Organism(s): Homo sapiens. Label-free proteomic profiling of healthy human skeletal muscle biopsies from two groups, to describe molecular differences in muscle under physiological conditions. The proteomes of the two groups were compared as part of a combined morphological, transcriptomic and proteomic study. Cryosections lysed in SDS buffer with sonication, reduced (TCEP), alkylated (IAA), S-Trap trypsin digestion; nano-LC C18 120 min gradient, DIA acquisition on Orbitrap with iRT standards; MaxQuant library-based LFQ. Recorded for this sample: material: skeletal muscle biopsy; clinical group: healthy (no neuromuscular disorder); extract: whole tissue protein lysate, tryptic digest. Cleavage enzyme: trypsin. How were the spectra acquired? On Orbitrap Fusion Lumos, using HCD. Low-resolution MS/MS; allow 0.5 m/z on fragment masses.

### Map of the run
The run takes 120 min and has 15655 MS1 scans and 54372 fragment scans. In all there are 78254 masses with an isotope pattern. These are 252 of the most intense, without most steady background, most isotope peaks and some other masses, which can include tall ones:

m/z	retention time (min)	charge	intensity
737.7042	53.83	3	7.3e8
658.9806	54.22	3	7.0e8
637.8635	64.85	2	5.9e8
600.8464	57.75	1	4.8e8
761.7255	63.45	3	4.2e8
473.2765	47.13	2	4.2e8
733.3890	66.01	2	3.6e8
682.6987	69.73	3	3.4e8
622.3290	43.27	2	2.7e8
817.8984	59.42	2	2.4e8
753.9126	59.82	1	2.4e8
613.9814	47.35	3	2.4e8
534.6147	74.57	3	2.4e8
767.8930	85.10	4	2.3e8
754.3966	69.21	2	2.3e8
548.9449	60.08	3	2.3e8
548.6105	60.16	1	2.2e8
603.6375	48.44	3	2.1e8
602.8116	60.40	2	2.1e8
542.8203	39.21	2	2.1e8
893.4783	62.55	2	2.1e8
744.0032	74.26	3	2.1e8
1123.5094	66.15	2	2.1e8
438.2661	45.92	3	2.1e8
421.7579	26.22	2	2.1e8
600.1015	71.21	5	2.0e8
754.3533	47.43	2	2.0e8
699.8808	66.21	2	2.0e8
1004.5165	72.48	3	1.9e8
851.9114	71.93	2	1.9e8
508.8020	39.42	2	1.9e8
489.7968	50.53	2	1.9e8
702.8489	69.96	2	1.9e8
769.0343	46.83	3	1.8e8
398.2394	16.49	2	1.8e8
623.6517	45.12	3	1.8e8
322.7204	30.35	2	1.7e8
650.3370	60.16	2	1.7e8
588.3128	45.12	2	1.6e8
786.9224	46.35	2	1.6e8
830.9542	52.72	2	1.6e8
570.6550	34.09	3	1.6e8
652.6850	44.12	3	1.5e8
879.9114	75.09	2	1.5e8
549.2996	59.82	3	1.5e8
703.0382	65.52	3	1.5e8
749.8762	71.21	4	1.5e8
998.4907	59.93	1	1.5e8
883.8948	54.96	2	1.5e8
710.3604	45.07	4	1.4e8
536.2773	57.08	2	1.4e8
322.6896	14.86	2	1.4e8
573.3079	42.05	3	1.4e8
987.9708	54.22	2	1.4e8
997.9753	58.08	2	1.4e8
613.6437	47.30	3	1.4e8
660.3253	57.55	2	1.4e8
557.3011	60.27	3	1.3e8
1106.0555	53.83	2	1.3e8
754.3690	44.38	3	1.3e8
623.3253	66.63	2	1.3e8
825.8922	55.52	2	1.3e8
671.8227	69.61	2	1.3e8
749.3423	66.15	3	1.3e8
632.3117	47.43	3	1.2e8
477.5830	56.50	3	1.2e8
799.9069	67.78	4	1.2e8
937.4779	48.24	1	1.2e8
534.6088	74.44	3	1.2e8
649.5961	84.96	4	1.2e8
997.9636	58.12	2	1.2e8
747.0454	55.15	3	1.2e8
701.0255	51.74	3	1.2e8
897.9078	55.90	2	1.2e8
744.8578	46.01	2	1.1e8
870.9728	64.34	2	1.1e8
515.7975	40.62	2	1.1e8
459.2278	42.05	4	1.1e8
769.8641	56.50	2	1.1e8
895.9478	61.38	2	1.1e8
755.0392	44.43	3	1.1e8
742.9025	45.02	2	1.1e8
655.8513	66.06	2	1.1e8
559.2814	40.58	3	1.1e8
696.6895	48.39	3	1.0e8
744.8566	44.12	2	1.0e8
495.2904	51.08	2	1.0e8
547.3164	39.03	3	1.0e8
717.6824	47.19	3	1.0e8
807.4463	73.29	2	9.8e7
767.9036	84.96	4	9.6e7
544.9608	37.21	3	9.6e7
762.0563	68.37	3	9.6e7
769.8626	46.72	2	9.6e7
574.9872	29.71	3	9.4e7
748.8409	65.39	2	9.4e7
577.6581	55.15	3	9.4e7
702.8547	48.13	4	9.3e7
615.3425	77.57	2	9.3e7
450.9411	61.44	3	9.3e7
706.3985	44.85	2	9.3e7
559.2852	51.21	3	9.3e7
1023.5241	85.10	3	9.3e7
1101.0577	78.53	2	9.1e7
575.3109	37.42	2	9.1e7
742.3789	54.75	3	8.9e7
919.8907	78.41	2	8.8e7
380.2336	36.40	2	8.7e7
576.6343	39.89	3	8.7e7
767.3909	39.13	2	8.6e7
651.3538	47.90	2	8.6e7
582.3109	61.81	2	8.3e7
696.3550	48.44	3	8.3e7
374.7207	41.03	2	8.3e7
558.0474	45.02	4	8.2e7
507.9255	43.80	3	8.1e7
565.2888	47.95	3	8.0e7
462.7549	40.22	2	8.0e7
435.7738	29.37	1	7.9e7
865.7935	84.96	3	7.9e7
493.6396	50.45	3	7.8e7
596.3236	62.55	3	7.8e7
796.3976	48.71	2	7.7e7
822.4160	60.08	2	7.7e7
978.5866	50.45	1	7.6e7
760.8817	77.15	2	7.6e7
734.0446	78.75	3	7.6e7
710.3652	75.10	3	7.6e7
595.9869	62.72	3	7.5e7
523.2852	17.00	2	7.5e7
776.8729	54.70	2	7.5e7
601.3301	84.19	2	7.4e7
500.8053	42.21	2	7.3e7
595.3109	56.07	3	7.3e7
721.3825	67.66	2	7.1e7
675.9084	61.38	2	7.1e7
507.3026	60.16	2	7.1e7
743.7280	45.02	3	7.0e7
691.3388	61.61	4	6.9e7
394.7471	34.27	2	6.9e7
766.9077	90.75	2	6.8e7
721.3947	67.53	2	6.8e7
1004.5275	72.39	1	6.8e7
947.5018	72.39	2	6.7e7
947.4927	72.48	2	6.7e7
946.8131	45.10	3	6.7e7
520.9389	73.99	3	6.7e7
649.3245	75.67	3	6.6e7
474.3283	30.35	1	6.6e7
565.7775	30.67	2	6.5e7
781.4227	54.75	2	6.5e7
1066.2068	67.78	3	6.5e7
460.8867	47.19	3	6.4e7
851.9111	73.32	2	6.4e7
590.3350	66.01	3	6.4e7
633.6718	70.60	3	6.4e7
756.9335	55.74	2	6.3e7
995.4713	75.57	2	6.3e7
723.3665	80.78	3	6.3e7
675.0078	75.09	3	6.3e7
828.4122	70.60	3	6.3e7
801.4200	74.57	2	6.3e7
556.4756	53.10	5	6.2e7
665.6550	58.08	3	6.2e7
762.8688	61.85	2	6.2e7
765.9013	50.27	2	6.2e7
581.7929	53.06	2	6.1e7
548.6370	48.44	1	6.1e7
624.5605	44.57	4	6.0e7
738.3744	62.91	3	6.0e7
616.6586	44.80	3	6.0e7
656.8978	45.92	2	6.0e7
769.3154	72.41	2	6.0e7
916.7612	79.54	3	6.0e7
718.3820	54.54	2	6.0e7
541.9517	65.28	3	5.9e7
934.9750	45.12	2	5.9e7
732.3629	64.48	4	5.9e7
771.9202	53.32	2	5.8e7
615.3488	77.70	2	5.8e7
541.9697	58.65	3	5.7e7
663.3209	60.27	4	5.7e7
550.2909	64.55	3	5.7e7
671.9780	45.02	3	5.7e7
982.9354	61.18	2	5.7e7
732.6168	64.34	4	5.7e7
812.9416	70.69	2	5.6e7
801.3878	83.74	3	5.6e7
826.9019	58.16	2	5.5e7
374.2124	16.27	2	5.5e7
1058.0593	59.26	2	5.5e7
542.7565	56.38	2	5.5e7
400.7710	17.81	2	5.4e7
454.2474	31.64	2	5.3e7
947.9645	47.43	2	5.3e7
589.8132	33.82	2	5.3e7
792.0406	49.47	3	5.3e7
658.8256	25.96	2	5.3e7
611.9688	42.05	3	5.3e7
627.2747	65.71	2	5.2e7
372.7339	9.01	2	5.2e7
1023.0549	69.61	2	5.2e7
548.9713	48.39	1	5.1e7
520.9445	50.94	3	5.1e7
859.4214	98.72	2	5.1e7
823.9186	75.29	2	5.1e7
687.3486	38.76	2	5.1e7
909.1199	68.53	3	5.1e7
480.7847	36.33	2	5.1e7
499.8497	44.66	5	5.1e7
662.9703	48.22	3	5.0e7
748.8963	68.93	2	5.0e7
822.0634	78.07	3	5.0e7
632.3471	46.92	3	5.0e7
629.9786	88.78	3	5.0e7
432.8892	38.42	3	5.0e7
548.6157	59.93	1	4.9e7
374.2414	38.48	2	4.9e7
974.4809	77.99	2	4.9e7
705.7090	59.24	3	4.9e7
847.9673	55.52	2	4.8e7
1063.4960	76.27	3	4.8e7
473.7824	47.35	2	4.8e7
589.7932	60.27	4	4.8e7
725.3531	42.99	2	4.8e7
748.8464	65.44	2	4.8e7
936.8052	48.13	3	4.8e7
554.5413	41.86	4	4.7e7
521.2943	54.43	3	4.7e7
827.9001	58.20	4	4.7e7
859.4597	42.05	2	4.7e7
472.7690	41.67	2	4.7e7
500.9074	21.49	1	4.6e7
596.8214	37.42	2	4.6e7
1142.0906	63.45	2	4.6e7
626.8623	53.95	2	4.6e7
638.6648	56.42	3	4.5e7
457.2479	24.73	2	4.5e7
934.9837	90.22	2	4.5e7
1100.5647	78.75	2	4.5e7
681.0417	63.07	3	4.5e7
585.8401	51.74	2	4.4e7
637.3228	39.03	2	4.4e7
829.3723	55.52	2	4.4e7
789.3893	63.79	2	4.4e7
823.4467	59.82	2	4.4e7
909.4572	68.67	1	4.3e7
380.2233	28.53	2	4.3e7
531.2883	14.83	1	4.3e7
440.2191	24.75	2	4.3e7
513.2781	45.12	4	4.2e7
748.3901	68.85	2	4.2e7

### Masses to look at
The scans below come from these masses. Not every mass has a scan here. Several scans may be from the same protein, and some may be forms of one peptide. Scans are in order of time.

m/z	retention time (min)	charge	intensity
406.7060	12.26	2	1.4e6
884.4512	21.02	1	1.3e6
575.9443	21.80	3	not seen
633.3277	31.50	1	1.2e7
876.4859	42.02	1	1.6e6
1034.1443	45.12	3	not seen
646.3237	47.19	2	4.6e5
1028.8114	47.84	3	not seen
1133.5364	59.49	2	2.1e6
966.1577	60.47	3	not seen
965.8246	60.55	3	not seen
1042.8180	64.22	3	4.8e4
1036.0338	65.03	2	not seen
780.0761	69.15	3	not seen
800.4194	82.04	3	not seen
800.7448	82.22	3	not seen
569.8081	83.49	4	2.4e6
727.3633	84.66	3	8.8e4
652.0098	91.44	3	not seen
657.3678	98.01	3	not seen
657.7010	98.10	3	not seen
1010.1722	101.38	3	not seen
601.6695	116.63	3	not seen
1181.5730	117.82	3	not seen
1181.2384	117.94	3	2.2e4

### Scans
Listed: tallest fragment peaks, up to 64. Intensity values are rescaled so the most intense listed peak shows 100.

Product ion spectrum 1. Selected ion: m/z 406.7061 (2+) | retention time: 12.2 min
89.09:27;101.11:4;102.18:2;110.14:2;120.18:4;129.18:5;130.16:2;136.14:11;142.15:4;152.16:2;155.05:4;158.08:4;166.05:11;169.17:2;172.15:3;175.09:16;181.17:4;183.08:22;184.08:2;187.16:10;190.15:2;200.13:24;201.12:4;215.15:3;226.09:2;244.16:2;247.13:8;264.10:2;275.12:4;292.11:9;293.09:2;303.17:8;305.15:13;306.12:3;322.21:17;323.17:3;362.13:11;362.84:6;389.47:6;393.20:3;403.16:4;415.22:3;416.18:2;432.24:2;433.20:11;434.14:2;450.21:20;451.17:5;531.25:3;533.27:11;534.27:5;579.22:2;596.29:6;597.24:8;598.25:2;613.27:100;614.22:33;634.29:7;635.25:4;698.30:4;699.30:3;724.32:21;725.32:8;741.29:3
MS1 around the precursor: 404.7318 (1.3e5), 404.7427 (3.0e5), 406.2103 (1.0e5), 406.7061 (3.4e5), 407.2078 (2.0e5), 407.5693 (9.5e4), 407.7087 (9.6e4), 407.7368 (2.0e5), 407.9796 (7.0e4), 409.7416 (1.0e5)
Rank 1: not identified

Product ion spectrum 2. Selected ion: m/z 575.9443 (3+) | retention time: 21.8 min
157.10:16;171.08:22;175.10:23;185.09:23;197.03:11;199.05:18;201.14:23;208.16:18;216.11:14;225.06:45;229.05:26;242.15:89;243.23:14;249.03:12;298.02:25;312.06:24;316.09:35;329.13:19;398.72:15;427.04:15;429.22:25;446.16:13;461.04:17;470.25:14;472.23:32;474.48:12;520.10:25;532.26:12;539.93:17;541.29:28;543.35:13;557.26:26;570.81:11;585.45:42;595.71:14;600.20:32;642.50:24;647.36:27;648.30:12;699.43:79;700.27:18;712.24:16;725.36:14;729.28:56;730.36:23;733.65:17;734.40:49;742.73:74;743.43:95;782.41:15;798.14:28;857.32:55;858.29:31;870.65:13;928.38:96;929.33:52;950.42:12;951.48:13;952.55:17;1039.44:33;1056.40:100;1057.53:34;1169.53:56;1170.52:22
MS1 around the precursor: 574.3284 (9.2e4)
Rank 1: IQSPMLQAQEQC[+57.0215]HR, 0.99
Protein: Obscurin (OBSCN, Q5VST9)
What each peak is: y1 175.10 | y2 312.06 | y3 472.23 | y4 600.20 | y5 729.28 | y6 857.32 | y6^2 429.22 | y7 928.38 | y8 1056.40 | y9 1169.53 | y9^2 585.45 | y11^2 699.43 | y12^2 742.73 | b2 242.15 | b3 329.13 | b5 557.26 | y5-17 712.24 | b2-17 225.06 | y5 M+1 730.36 | y6 M+1 858.29 | y7 M+1 929.33 | y8 M+1 1057.53 | y9 M+1 1170.52

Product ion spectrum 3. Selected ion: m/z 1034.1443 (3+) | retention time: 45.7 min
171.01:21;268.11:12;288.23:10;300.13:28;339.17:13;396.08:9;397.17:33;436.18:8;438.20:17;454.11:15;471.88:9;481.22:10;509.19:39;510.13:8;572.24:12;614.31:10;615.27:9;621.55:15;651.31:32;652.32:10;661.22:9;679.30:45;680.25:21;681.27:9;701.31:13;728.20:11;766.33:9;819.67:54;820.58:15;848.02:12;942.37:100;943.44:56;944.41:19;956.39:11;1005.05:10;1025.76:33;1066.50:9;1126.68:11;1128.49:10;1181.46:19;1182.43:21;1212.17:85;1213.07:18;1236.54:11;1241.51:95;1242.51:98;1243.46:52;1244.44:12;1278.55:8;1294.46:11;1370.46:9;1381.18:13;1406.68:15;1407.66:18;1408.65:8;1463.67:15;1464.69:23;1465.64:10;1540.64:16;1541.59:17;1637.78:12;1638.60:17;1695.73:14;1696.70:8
Rank 1: GLP[+15.9949]GPP[+15.9949]GAP[+15.9949]GPQGFQGPP[+15.9949]GEP[+15.9949]GEP[+15.9949]GASGPMGPR, 0.30; else GLPGP[+15.9949]P[+15.9949]GAP[+15.9949]GPQGFQGPP[+15.9949]GEP[+15.9949]GEP[+15.9949]GASGPMGPR, 0.05; else none of these, 0.65
Protein: Collagen alpha-1(I) chain (COL1A1, P02452), if the peptide is right
What each peak is under the best match: y6 614.31 | y7 701.31 | y10 942.37 | y10^2 471.88 | y12 1128.49 | y13 1241.51 | y14 1370.46 | y16 1540.64 | y17 1637.78 | y17^2 819.67 | y18^2 848.02 | y23^2 1126.68 | b2 171.01 | b5 438.20 | b8 679.30 | b14 1278.55 | b15 1406.68 | b16 1463.67 | y21-18^2 1005.05 | b8-18 661.22 | a8 651.31 | b8 M+1 680.25 | y10 M+1 943.44 | y16 M+1 1541.59

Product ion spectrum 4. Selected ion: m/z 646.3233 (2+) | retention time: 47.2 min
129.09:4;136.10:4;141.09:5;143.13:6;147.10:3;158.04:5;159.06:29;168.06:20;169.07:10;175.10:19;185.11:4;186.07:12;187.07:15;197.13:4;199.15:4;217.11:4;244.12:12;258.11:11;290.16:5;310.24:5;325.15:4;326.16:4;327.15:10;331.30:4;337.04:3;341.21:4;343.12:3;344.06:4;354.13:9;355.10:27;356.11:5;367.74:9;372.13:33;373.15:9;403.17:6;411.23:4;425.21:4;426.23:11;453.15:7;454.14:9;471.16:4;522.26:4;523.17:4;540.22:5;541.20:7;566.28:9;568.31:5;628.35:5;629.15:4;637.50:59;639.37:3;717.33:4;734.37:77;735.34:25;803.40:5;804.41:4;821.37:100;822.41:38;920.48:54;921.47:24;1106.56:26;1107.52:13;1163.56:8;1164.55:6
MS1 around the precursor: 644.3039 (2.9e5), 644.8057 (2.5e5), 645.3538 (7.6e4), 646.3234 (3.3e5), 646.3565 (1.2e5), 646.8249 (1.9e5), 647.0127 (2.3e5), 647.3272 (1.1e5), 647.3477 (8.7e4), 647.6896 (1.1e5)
Rank 1: QGWVSPAYLDR, 0.99
Protein: Obscurin (OBSCN, Q5VST9)
What each peak is: y1 175.10 | y2 290.16 | y3 403.17 | y4 566.28 | y6 734.37 | y6^2 367.74 | y7 821.37 | y7^2 411.23 | y8 920.48 | y9 1106.56 | y10 1163.56 | b2 186.07 | b3 372.13 | b4 471.16 | y6-17 717.33 | y7-18 803.40 | b2-18 168.06 | b3-18 354.13 | b3-17 355.10 | b4-18 453.15 | b4-17 454.14 | b5-18 540.22 | b5-17 541.20 | precursor-18^2 637.50 | Y immonium 136.10 | W immonium 159.06 | b3-17 M+1 356.11 | b3 M+1 373.15 | y6 M+1 735.34 | y7 M+1 822.41 | y8 M+1 921.47 | y9 M+1 1107.52 | y10 M+1 1164.55

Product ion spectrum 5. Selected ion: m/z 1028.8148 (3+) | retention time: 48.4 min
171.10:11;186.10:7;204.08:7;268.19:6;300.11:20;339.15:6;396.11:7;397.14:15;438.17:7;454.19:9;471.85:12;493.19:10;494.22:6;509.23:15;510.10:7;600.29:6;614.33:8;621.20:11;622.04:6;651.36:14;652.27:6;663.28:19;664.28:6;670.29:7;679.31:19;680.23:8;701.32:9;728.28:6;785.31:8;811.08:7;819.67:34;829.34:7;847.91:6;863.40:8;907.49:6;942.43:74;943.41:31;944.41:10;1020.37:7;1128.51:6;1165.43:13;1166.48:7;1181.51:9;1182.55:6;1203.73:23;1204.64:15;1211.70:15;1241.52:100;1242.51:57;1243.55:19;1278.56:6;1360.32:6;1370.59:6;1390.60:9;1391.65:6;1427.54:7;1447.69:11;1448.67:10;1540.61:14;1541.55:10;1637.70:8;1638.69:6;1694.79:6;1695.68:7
Rank 1: GLP[+15.9949]GPPGAP[+15.9949]GPQGFQGPP[+15.9949]GEP[+15.9949]GEP[+15.9949]GASGPMGPR, 0.20; else GLP[+15.9949]GPP[+15.9949]GAPGPQGFQGPP[+15.9949]GEP[+15.9949]GEP[+15.9949]GASGPMGPR, 0.15; else none of these, 0.65
Protein: Collagen alpha-1(I) chain (COL1A1, P02452), if the peptide is right
What each peak is under the best match: y6 614.33 | y7 701.32 | y9 829.34 | y10 942.43 | y10^2 471.85 | y12 1128.51 | y13 1241.52 | y13^2 621.20 | y14 1370.59 | y15 1427.54 | y16 1540.61 | y17 1637.70 | y17^2 819.67 | y18 1694.79 | y18^2 847.91 | y25^2 1211.70 | b2 171.10 | b5 438.17 | b8 663.28 | b15 1390.60 | b16 1447.69 | b8 M+1 664.28 | y10 M+1 943.41 | y13 M+1 1242.51 | b15 M+1 1391.65 | b16 M+1 1448.67 | y16 M+1 1541.55 | y17 M+1 1638.69 | y18 M+1 1695.68

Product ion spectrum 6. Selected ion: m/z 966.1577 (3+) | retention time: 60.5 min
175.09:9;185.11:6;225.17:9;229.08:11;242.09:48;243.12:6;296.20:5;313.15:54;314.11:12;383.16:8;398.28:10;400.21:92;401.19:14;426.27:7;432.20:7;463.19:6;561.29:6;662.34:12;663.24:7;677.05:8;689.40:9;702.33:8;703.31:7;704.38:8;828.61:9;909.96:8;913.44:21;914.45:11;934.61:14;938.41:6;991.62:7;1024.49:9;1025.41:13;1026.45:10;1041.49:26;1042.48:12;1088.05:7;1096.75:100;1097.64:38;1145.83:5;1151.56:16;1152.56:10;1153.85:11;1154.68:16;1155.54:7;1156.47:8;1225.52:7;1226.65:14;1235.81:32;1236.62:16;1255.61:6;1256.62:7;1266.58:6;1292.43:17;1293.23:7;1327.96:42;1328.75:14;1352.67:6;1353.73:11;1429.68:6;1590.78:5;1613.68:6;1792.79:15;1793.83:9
Rank 1: LQALYDPINPDRETLDQPSLTDPQR as its M+1 isotope, 0.90
Protein: Transmembrane protein 143 (TMEM143, Q96AN5)
What each peak is: y1 175.09 | y3 400.21 | y8 913.44 | y9 1041.49 | y10 1156.47 | y14^2 828.61 | y16^2 934.61 | y17^2 991.62 | y19^2 1096.75 | y20^2 1153.85 | y21^2 1235.81 | y22^2 1292.43 | y23^2 1327.96 | b2 242.09 | b3 313.15 | b4 426.27 | b6 704.38 | y3-17 383.16 | y9-17 1024.49 | y12-17 1353.73 | y12-18^2 677.05 | y21-18^2 1226.65 | b2-17 225.17 | b3-17 296.20 | a4 398.28 | a5 561.29 | y3 M+1 401.19 | y9 M+1 1042.48

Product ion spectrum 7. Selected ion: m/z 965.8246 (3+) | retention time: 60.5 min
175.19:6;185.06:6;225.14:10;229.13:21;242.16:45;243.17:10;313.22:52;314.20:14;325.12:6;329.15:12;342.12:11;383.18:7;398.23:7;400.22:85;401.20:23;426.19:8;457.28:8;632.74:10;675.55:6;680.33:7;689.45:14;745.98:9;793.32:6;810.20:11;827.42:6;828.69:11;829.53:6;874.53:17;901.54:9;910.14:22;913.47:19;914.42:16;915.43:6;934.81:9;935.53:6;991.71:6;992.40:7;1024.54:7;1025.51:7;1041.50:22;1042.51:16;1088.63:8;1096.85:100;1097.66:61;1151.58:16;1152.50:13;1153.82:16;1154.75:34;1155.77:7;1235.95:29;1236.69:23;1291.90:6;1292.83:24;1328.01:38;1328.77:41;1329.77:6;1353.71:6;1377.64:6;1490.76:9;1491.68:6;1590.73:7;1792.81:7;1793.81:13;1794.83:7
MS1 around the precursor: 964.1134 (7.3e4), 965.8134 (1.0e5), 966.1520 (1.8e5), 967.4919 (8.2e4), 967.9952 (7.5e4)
Rank 1: LQALYDPINPDRETLDQPSLTDPQR, 0.99
Protein: Transmembrane protein 143 (TMEM143, Q96AN5)
What each peak is: y1 175.19 | y3 400.22 | y8 913.47 | y8^2 457.28 | y9 1041.50 | y14^2 828.69 | y16^2 934.81 | y17^2 991.71 | y19^2 1096.85 | y20^2 1153.82 | y21^2 1235.95 | y23^2 1328.01 | b2 242.16 | b3 313.22 | b4 426.19 | y3-17 383.18 | y9-17 1024.54 | y12-17 1353.71 | b2-17 225.14 | a4 398.23 | y3 M+1 401.20 | y9 M+1 1042.51

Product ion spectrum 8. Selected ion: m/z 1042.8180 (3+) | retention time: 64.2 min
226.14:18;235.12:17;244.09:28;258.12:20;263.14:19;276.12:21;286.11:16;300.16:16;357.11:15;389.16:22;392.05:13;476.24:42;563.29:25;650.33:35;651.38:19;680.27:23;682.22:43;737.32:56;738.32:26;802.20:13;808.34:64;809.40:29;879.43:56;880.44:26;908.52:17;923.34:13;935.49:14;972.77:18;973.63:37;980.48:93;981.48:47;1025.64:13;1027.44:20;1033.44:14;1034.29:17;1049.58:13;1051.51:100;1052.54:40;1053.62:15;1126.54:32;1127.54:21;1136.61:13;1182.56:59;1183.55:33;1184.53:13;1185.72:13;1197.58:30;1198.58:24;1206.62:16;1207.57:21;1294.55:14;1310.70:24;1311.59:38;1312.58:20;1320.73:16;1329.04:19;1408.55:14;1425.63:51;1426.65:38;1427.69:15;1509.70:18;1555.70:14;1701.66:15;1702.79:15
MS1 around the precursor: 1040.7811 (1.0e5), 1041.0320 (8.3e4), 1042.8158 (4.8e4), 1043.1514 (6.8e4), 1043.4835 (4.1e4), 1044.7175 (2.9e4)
Rank 1: not identified

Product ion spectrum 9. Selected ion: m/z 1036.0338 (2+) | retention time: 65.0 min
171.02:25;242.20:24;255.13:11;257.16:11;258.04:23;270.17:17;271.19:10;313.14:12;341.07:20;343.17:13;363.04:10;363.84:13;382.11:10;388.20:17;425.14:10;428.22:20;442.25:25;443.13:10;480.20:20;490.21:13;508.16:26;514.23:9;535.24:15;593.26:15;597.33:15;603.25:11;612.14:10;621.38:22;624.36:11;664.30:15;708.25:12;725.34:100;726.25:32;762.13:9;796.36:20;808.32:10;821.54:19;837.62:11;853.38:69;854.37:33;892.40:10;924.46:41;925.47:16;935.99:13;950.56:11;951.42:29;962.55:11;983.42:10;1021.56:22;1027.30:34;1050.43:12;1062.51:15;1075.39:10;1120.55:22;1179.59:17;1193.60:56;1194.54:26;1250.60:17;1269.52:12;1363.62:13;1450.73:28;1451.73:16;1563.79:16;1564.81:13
Rank 1: EALGHLSLAEVGTEEFLQK, 0.99
Protein: Obscurin (OBSCN, Q5VST9)
What each peak is: y3 388.20 | y4 535.24 | y5 664.30 | y8 951.42 | y9 1050.43 | y10 1179.59 | y11 1250.60 | y12 1363.62 | y13 1450.73 | y14 1563.79 | y17^2 935.99 | b5 508.16 | b6 621.38 | b7 708.25 | b8 821.54 | b9 892.40 | b10 1021.56 | b11 1120.55 | y2-18 257.16 | b5-18 490.21 | b6-18 603.25 | a4 343.17 | a5 480.20 | a6 593.26 | precursor-18^2 1027.30 | y13 M+1 1451.73 | y14 M+1 1564.81

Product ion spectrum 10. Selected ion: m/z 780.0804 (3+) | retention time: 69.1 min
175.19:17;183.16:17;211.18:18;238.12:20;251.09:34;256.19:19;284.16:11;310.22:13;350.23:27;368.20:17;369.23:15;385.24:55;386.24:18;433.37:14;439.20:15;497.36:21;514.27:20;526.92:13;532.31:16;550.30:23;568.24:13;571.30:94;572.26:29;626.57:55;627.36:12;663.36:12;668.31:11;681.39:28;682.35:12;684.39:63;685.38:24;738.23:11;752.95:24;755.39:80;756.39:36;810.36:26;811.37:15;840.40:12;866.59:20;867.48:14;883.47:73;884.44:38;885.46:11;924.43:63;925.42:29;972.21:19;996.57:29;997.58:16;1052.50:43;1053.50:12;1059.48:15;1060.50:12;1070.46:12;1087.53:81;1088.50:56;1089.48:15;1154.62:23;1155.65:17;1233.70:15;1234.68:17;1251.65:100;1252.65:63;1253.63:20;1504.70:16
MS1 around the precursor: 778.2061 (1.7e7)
Rank 1: LHVSLMENYPGTLQALGEPIR, 0.99
Protein: Obscurin (OBSCN, Q5VST9)
What each peak is: y1 175.19 | y3 385.24 | y4 514.27 | y5 571.30 | y6 684.39 | y7 755.39 | y8 883.47 | y9 996.57 | y11 1154.62 | y12 1251.65 | y12^2 626.57 | b2 251.09 | b3 350.23 | b5 550.30 | b6 681.39 | b7 810.36 | b8 924.43 | b9 1087.53 | y3-17 368.20 | y12-18 1233.70 | y12-17 1234.68 | b5-18 532.31 | b9-17 1070.46 | a9 1059.48 | y3 M+1 386.24 | y5 M+1 572.26 | b6 M+1 682.35 | y6 M+1 685.38 | y7 M+1 756.39 | b7 M+1 811.37 | b8 M+1 925.42 | y9 M+1 997.58 | b9 M+1 1088.50 | y11 M+1 1155.65 | y12 M+1 1252.65

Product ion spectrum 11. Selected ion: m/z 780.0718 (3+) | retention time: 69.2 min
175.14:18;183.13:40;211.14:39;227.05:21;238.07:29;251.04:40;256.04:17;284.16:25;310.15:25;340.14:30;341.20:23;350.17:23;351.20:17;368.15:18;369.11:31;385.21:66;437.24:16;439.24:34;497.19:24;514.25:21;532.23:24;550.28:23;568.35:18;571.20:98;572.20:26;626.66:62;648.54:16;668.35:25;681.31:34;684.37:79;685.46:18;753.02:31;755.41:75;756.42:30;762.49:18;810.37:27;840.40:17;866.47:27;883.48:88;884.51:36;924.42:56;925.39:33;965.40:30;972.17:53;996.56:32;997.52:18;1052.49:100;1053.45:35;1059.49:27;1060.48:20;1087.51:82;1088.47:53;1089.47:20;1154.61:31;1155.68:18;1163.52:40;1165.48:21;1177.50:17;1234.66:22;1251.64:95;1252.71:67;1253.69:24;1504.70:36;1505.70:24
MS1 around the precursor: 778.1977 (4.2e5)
Same precursor as scan 10 and at about the same time. Shared peaks include that scan's y5, y6, y7, y8, y9, y11, y12 and y12^2.
Rank 1: LHVSLMENYPGTLQALGEPIR, 0.90
Protein: Obscurin (OBSCN, Q5VST9)
What each peak is: y1 175.14 | y3 385.21 | y4 514.25 | y5 571.20 | y6 684.37 | y7 755.41 | y8 883.48 | y9 996.56 | y11 1154.61 | y12 1251.64 | y12^2 626.66 | b2 251.04 | b3 350.17 | b4 437.24 | b5 550.28 | b6 681.31 | b7 810.37 | b8 924.42 | b9 1087.51 | y3-17 368.15 | y4-17 497.19 | y8-17 866.47 | y12-17 1234.66 | b5-18 532.23 | a9 1059.49 | y5 M+1 572.20 | y6 M+1 685.46 | y7 M+1 756.42 | b8 M+1 925.39 | y9 M+1 997.52 | b9 M+1 1088.47 | y11 M+1 1155.68 | y12 M+1 1252.71

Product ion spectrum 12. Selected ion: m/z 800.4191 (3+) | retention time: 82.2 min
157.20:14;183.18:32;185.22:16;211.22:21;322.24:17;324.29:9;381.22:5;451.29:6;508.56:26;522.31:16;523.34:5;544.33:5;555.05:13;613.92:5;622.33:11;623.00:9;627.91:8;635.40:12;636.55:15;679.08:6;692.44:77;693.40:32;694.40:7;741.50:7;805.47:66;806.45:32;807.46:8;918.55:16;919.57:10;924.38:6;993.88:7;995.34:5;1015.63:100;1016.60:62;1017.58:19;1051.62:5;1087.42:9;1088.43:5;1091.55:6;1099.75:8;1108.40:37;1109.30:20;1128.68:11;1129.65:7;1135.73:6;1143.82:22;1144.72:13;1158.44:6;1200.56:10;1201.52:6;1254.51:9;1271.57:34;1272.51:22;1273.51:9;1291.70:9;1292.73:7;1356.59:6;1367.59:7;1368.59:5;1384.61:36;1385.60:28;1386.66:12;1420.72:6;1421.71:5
Rank 1: IANDNSLNHEYLPILGLAEFR, 0.99
Protein: Aspartate aminotransferase, cytoplasmic (GOT1, P17174)
What each peak is: y2 322.24 | y3 451.29 | y4 522.31 | y5 635.40 | y6 692.44 | y7 805.47 | y8 918.55 | y9 1015.63 | y9^2 508.56 | y10 1128.68 | y11 1291.70 | y12 1420.72 | y17^2 993.88 | y20^2 1143.82 | b2 185.22 | b10^2 555.05 | b11 1271.57 | b11^2 636.55 | b12 1384.61 | b13^2 741.50 | b10-17 1091.55 | b12-17 1367.59 | a2 157.20 | y19^2 or b10 1108.40 | y4 M+1 523.34 | y6 M+1 693.40 | y7 M+1 806.45 | y8 M+1 919.57 | y9 M+1 1016.60 | y10 M+1 1129.65 | b11 M+1 1272.51 | y11 M+1 1292.73 | b12-17 M+1 1368.59 | b12 M+1 1385.60 | y12 M+1 1421.71

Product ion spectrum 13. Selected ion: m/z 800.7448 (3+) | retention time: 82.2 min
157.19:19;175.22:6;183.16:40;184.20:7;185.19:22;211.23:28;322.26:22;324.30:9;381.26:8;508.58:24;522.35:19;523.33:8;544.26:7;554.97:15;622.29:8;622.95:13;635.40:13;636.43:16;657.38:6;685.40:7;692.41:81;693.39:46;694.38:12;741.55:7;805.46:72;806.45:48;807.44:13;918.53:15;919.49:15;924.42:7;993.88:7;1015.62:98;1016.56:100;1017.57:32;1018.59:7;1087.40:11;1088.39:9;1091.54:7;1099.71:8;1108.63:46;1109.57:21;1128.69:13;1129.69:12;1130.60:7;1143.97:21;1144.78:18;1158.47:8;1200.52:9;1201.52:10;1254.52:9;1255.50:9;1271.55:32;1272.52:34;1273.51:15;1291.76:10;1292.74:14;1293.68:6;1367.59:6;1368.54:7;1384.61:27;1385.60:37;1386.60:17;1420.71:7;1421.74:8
Rank 1: IANDN[+0.9840]SLNHEYLPILGLAEFR, 0.40; else IANDNSLN[+0.9840]HEYLPILGLAEFR, 0.30; else IAN[+0.9840]DNSLNHEYLPILGLAEFR, 0.20
Protein: Aspartate aminotransferase, cytoplasmic (GOT1, P17174)
What each peak is under the best match: y1 175.22 | y2 322.26 | y4 522.35 | y5 635.40 | y6 692.41 | y7 805.46 | y8 918.53 | y9 1015.62 | y9^2 508.58 | y10 1128.69 | y11 1291.76 | y12 1420.71 | y17^2 993.88 | y19^2 1108.63 | y20^2 1143.97 | b2 185.19 | b11 1272.52 | b12 1385.60 | y19-18^2 1099.71 | b10-18 1091.54 | b11-18 1254.52 | b12-18 1367.59 | b12-17 1368.54 | a2 157.19 | y4 M+1 523.33 | y7 M+1 806.45 | y10 M+1 1129.69 | b11-18 M+1 1255.50 | b11 M+1 1273.51 | b12 M+1 1386.60

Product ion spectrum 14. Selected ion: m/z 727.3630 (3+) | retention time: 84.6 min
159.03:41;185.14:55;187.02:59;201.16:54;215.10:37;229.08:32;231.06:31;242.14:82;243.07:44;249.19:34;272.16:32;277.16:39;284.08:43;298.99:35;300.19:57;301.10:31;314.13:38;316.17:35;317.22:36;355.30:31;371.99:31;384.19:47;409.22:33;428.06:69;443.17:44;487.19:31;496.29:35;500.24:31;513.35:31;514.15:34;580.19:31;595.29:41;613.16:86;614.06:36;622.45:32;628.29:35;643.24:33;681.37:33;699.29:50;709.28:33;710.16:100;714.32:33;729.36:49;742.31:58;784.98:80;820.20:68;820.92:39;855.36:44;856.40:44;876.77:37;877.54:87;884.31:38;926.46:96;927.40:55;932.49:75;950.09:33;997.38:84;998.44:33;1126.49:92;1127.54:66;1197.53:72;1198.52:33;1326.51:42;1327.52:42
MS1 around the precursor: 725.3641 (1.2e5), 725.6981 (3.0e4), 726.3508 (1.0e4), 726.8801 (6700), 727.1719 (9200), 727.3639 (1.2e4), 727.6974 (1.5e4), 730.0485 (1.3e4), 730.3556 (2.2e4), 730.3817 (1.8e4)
Rank 1: ADIQLALEEAEAALEHEEAK, 0.99
Protein: Myosin-3 (MYH3, P11055)
What each peak is: y5 613.16 | y6 742.31 | y7 855.36 | y8 926.46 | y10 1126.49 | y11 1197.53 | y12 1326.51 | y12^3 443.17 | y14^2 784.98 | y15^2 820.20 | y16^2 876.77 | b2 187.02 | b3 300.19 | a2 159.03 | a3 272.16 | y9 or y18^2 997.38 | y5 M+1 614.06 | y8 M+1 927.40 | y10 M+1 1127.54 | y11 M+1 1198.52 | y12 M+1 1327.52

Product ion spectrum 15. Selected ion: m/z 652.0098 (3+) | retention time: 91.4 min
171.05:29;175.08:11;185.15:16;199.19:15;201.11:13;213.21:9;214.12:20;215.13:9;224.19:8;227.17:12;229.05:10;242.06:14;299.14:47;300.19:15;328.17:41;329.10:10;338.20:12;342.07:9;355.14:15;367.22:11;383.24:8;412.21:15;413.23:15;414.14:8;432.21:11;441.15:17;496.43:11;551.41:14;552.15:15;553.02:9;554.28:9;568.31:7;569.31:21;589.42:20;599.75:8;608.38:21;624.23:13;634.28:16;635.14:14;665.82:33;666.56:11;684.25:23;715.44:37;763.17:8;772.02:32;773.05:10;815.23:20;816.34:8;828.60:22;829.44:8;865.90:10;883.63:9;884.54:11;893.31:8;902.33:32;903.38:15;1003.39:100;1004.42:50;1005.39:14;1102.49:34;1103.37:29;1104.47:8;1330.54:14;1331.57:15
Rank 1: GLQLLVDLVTSMDHQER, 0.99
Protein: 1-phosphatidylinositol 4,5-bisphosphate phosphodiesterase delta-4 (PLCD4, Q9BRC7)
What each peak is: y1 175.08 | y3 432.21 | y4 569.31 | y5 684.25 | y6 815.23 | y7 902.33 | y8 1003.39 | y9 1102.49 | y10^2 608.38 | y11 1330.54 | y11^2 665.82 | y12^2 715.44 | y13^2 772.02 | y14^2 828.60 | b2 171.05 | b3 299.14 | b4 412.21 | b6 624.23 | y9^2 or y4-17 552.15 | y6 M+1 816.34 | y7 M+1 903.38 | y8 M+1 1004.42 | y9 M+1 1103.37

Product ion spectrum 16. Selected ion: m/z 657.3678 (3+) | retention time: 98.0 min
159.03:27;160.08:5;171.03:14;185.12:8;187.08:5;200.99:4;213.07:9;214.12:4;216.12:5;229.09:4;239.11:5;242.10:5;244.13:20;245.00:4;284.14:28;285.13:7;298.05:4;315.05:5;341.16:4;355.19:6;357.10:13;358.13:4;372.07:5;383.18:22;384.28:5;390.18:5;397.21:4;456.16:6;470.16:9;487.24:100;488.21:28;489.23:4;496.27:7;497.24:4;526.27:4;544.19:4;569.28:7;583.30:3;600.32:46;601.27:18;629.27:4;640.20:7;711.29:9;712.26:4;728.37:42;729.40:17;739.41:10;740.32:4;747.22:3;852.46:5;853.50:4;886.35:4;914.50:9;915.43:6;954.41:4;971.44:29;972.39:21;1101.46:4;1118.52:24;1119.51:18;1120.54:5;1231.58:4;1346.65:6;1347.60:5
Rank 1: AVIVIQDIFGWQLPNTR, 0.99
Protein: Carboxymethylenebutenolidase homolog (CMBL, Q96DG6)
What each peak is: y3 390.18 | y4 487.24 | y4^2 244.13 | y5 600.32 | y6 728.37 | y7 914.50 | y8 971.44 | y9 1118.52 | y10 1231.58 | y11 1346.65 | b2 171.03 | b3 284.14 | b4 383.18 | b5 496.27 | b7 739.41 | b8 852.46 | y3-18 372.07 | y4-17 470.16 | y5-17 583.30 | y6-17 711.29 | y8-17 954.41 | y9-17 1101.46 | a4 355.19 | W immonium 159.03 | b4 M+1 384.28 | y4 M+1 488.21 | y5 M+1 601.27 | y6-17 M+1 712.26 | y6 M+1 729.40 | b7 M+1 740.32 | y7 M+1 915.43 | y8 M+1 972.39 | y9 M+1 1119.51 | y11 M+1 1347.60

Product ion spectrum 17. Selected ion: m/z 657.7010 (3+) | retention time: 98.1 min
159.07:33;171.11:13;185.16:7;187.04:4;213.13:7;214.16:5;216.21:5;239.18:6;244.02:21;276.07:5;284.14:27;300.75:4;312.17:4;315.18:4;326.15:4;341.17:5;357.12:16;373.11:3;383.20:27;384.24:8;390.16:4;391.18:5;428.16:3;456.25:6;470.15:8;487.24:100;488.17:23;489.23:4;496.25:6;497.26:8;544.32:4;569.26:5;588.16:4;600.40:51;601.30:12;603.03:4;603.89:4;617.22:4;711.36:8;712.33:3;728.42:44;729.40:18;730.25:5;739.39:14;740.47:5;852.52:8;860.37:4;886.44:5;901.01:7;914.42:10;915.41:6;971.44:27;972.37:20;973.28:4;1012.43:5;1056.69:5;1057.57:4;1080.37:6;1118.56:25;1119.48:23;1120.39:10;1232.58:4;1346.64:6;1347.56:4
Rank 1: AVIVIQDIFGWQLPNTR as its M+1 isotope, 0.85; else none of these, 0.15
Protein: Carboxymethylenebutenolidase homolog (CMBL, Q96DG6)
What each peak is: y2 276.07 | y3 390.16 | y4 487.24 | y4^2 244.02 | y5 600.40 | y5^2 300.75 | y6 728.42 | y7 914.42 | y8 971.44 | y9 1118.56 | y11 1346.64 | b2 171.11 | b3 284.14 | b4 383.20 | b5 496.25 | b7 739.39 | b8 852.52 | b10 1056.69 | y6-17 711.36 | W immonium 159.07 | b4 M+1 384.24 | y4 M+1 488.17 | y5 M+1 601.30 | y6-17 M+1 712.33 | y6 M+1 729.40 | b7 M+1 740.47 | y7 M+1 915.41 | y8 M+1 972.37 | b10 M+1 1057.57 | y11 M+1 1347.56

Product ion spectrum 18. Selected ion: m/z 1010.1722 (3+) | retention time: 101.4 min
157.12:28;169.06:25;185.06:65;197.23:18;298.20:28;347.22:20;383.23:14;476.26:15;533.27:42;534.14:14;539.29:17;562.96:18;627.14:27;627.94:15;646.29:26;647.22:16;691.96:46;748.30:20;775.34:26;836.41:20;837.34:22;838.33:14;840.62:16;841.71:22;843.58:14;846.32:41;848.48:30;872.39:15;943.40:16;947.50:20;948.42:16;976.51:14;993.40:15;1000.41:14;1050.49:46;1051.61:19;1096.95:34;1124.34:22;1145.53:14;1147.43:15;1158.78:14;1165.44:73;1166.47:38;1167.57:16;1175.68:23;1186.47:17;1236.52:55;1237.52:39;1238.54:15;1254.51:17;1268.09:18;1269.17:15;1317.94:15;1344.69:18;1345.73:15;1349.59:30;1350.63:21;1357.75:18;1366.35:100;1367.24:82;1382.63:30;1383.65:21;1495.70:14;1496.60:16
Rank 1: LALPVWRPPDFEEELADCTAELGETVK, 0.99
Protein: Obscurin (OBSCN, Q5VST9)
What each peak is: y3 347.22 | y5 533.27 | y6 646.29 | y7 775.34 | y8 846.32 | y9 947.50 | y10 1050.49 | y11 1165.44 | y12 1236.52 | y13 1349.59 | y18^2 1000.41 | y20^2 1096.95 | y23^2 1317.94 | y24^2 1366.35 | b2 185.06 | b3 298.20 | b7 836.41 | b10 1145.53 | b14^2 840.62 | y11-18 1147.43 | a2 157.12 | y4 or b5-18 476.26 | y22^2 or b23-18^2 1268.09 | y5 M+1 534.14 | y10 M+1 1051.61 | y11 M+1 1166.47 | y12 M+1 1237.52 | y13 M+1 1350.63

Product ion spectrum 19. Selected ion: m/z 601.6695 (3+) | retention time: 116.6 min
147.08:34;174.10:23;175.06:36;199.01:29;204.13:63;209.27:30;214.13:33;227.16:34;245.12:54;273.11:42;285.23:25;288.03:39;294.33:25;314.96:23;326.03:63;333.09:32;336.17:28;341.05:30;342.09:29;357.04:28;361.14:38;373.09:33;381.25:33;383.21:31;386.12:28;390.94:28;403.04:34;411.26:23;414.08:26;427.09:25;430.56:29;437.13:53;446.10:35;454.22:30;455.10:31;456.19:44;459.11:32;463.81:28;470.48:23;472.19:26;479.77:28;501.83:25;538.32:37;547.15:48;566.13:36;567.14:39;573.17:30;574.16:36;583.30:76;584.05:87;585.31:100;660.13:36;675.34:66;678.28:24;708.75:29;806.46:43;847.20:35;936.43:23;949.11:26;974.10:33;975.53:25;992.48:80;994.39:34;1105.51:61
Rank 1: SSLLLAILGEMQTLEGK, 0.98
Protein: ATP-binding cassette sub-family C member 9 (ABCC9, O60706)
What each peak is: y1 147.08 | y2 204.13 | y3 333.09 | y4 446.10 | y5 547.15 | y6 675.34 | y7 806.46 | y9 992.48 | y10 1105.51 | b2 175.06 | b3 288.03 | b6 585.31 | b4-18 383.21

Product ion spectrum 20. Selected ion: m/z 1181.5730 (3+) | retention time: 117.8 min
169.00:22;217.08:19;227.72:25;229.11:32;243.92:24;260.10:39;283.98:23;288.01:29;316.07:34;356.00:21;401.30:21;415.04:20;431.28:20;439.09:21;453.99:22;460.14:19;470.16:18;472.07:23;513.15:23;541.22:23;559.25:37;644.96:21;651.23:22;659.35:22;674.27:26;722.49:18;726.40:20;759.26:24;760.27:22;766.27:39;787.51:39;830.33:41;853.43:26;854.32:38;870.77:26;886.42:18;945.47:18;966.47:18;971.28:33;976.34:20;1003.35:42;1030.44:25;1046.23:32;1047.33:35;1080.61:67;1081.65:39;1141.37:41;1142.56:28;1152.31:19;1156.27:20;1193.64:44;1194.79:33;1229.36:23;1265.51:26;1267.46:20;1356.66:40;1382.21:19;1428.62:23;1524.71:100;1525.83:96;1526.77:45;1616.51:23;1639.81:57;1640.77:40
Rank 1: DLSGDAEAADTISLDISEVDPAYLNLSDLYDIK as its M+1 isotope, 0.85; else none of these, 0.15
Protein: Obscurin (OBSCN, Q5VST9)
What each peak is: y2 260.10 | y5 651.23 | y6 766.27 | y7 853.43 | y8 966.47 | y9 1080.61 | y10 1193.64 | y11 1356.66 | y13 1524.71 | y14 1639.81 | b2 229.11 | b3 316.07 | b6 559.25 | b8 759.26 | b9 830.33 | b10 945.47 | b5-18 470.16 | b6-18 541.22 | a5 460.14 | y9 M+1 1081.65 | y10 M+1 1194.79 | y13 M+1 1525.83 | y14 M+1 1640.77

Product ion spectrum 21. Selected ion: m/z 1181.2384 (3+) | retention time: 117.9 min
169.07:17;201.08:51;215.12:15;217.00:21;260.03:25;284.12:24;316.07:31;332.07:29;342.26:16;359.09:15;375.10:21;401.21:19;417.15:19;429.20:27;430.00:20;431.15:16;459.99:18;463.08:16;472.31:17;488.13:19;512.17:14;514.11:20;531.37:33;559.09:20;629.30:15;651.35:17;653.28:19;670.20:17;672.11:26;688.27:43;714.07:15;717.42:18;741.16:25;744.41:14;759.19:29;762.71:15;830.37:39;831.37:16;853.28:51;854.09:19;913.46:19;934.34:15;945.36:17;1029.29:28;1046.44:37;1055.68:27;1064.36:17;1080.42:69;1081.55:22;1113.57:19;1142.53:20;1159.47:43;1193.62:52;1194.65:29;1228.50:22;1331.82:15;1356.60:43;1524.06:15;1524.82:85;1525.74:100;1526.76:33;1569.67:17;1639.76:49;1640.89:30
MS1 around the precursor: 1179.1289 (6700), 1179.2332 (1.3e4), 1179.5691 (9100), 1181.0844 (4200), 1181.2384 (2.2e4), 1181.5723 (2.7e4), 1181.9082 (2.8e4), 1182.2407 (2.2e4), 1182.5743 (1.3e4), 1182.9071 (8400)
Rank 1: DLSGDAEAADTISLDISEVDPAYLNLSDLYDIK, 0.99
Protein: Obscurin (OBSCN, Q5VST9)
What each peak is: y2 260.03 | y3 375.10 | y5 651.35 | y7 853.28 | y9 1080.42 | y10 1193.62 | y11 1356.60 | y13 1524.82 | y14 1639.76 | y16^2 934.34 | b3 316.07 | b5 488.13 | b6 559.09 | b7 688.27 | b8 759.19 | b9 830.37 | b10 945.36 | b11 1046.44 | b12 1159.47 | b7-18 670.20 | b8-18 741.16 | b13-18 1228.50 | b16-18 1569.67 | a2 201.08 | b9 M+1 831.37 | y7 M+1 854.09 | y9 M+1 1081.55 | y10 M+1 1194.65 | y13 M+1 1525.74 | y14 M+1 1640.89

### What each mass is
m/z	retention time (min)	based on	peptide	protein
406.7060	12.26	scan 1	unlabelled	-
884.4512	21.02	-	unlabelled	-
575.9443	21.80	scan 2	IQSPMLQAQEQC[+57.0215]HR	OBSCN
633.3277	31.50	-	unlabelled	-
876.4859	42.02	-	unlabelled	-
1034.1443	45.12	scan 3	GLP[+15.9949]GPP[+15.9949]GAP[+15.9949]GPQGFQGPP[+15.9949]GEP[+15.9949]GEP[+15.9949]GASGPMGPR (only a guess)	COL1A1, if the peptide is right
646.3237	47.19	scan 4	QGWVSPAYLDR	OBSCN
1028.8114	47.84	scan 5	GLP[+15.9949]GPPGAP[+15.9949]GPQGFQGPP[+15.9949]GEP[+15.9949]GEP[+15.9949]GASGPMGPR (only a guess)	COL1A1, if the peptide is right
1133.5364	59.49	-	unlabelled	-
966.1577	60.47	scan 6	LQALYDPINPDRETLDQPSLTDPQR as its M+1 isotope	TMEM143
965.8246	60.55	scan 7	LQALYDPINPDRETLDQPSLTDPQR	TMEM143
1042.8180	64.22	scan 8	unlabelled	-
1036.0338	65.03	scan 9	EALGHLSLAEVGTEEFLQK	OBSCN
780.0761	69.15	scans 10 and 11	LHVSLMENYPGTLQALGEPIR	OBSCN
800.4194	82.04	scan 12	IANDNSLNHEYLPILGLAEFR	GOT1
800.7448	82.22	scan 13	IANDN[+0.9840]SLNHEYLPILGLAEFR (site uncertain)	GOT1
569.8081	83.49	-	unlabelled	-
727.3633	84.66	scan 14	ADIQLALEEAEAALEHEEAK	MYH3
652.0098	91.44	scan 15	GLQLLVDLVTSMDHQER	PLCD4
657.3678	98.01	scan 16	AVIVIQDIFGWQLPNTR	CMBL
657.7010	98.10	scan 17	AVIVIQDIFGWQLPNTR as its M+1 isotope	CMBL
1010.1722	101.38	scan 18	LALPVWRPPDFEEELADCTAELGETVK	OBSCN
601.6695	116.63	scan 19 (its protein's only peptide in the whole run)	SSLLLAILGEMQTLEGK	ABCC9 (rests on one peptide)
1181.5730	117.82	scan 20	DLSGDAEAADTISLDISEVDPAYLNLSDLYDIK as its M+1 isotope	OBSCN
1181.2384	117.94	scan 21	DLSGDAEAADTISLDISEVDPAYLNLSDLYDIK	OBSCN

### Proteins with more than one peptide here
- Scans 2, 4, 9, 10, 11, 18, 20 and 21: 6 peptides of Obscurin (OBSCN, Q5VST9). These scans cover residues 5520-5538, 5654-5664, 5878-5898, 6006-6032, 6199-6212 and 7284-7316 of its 7968 residues.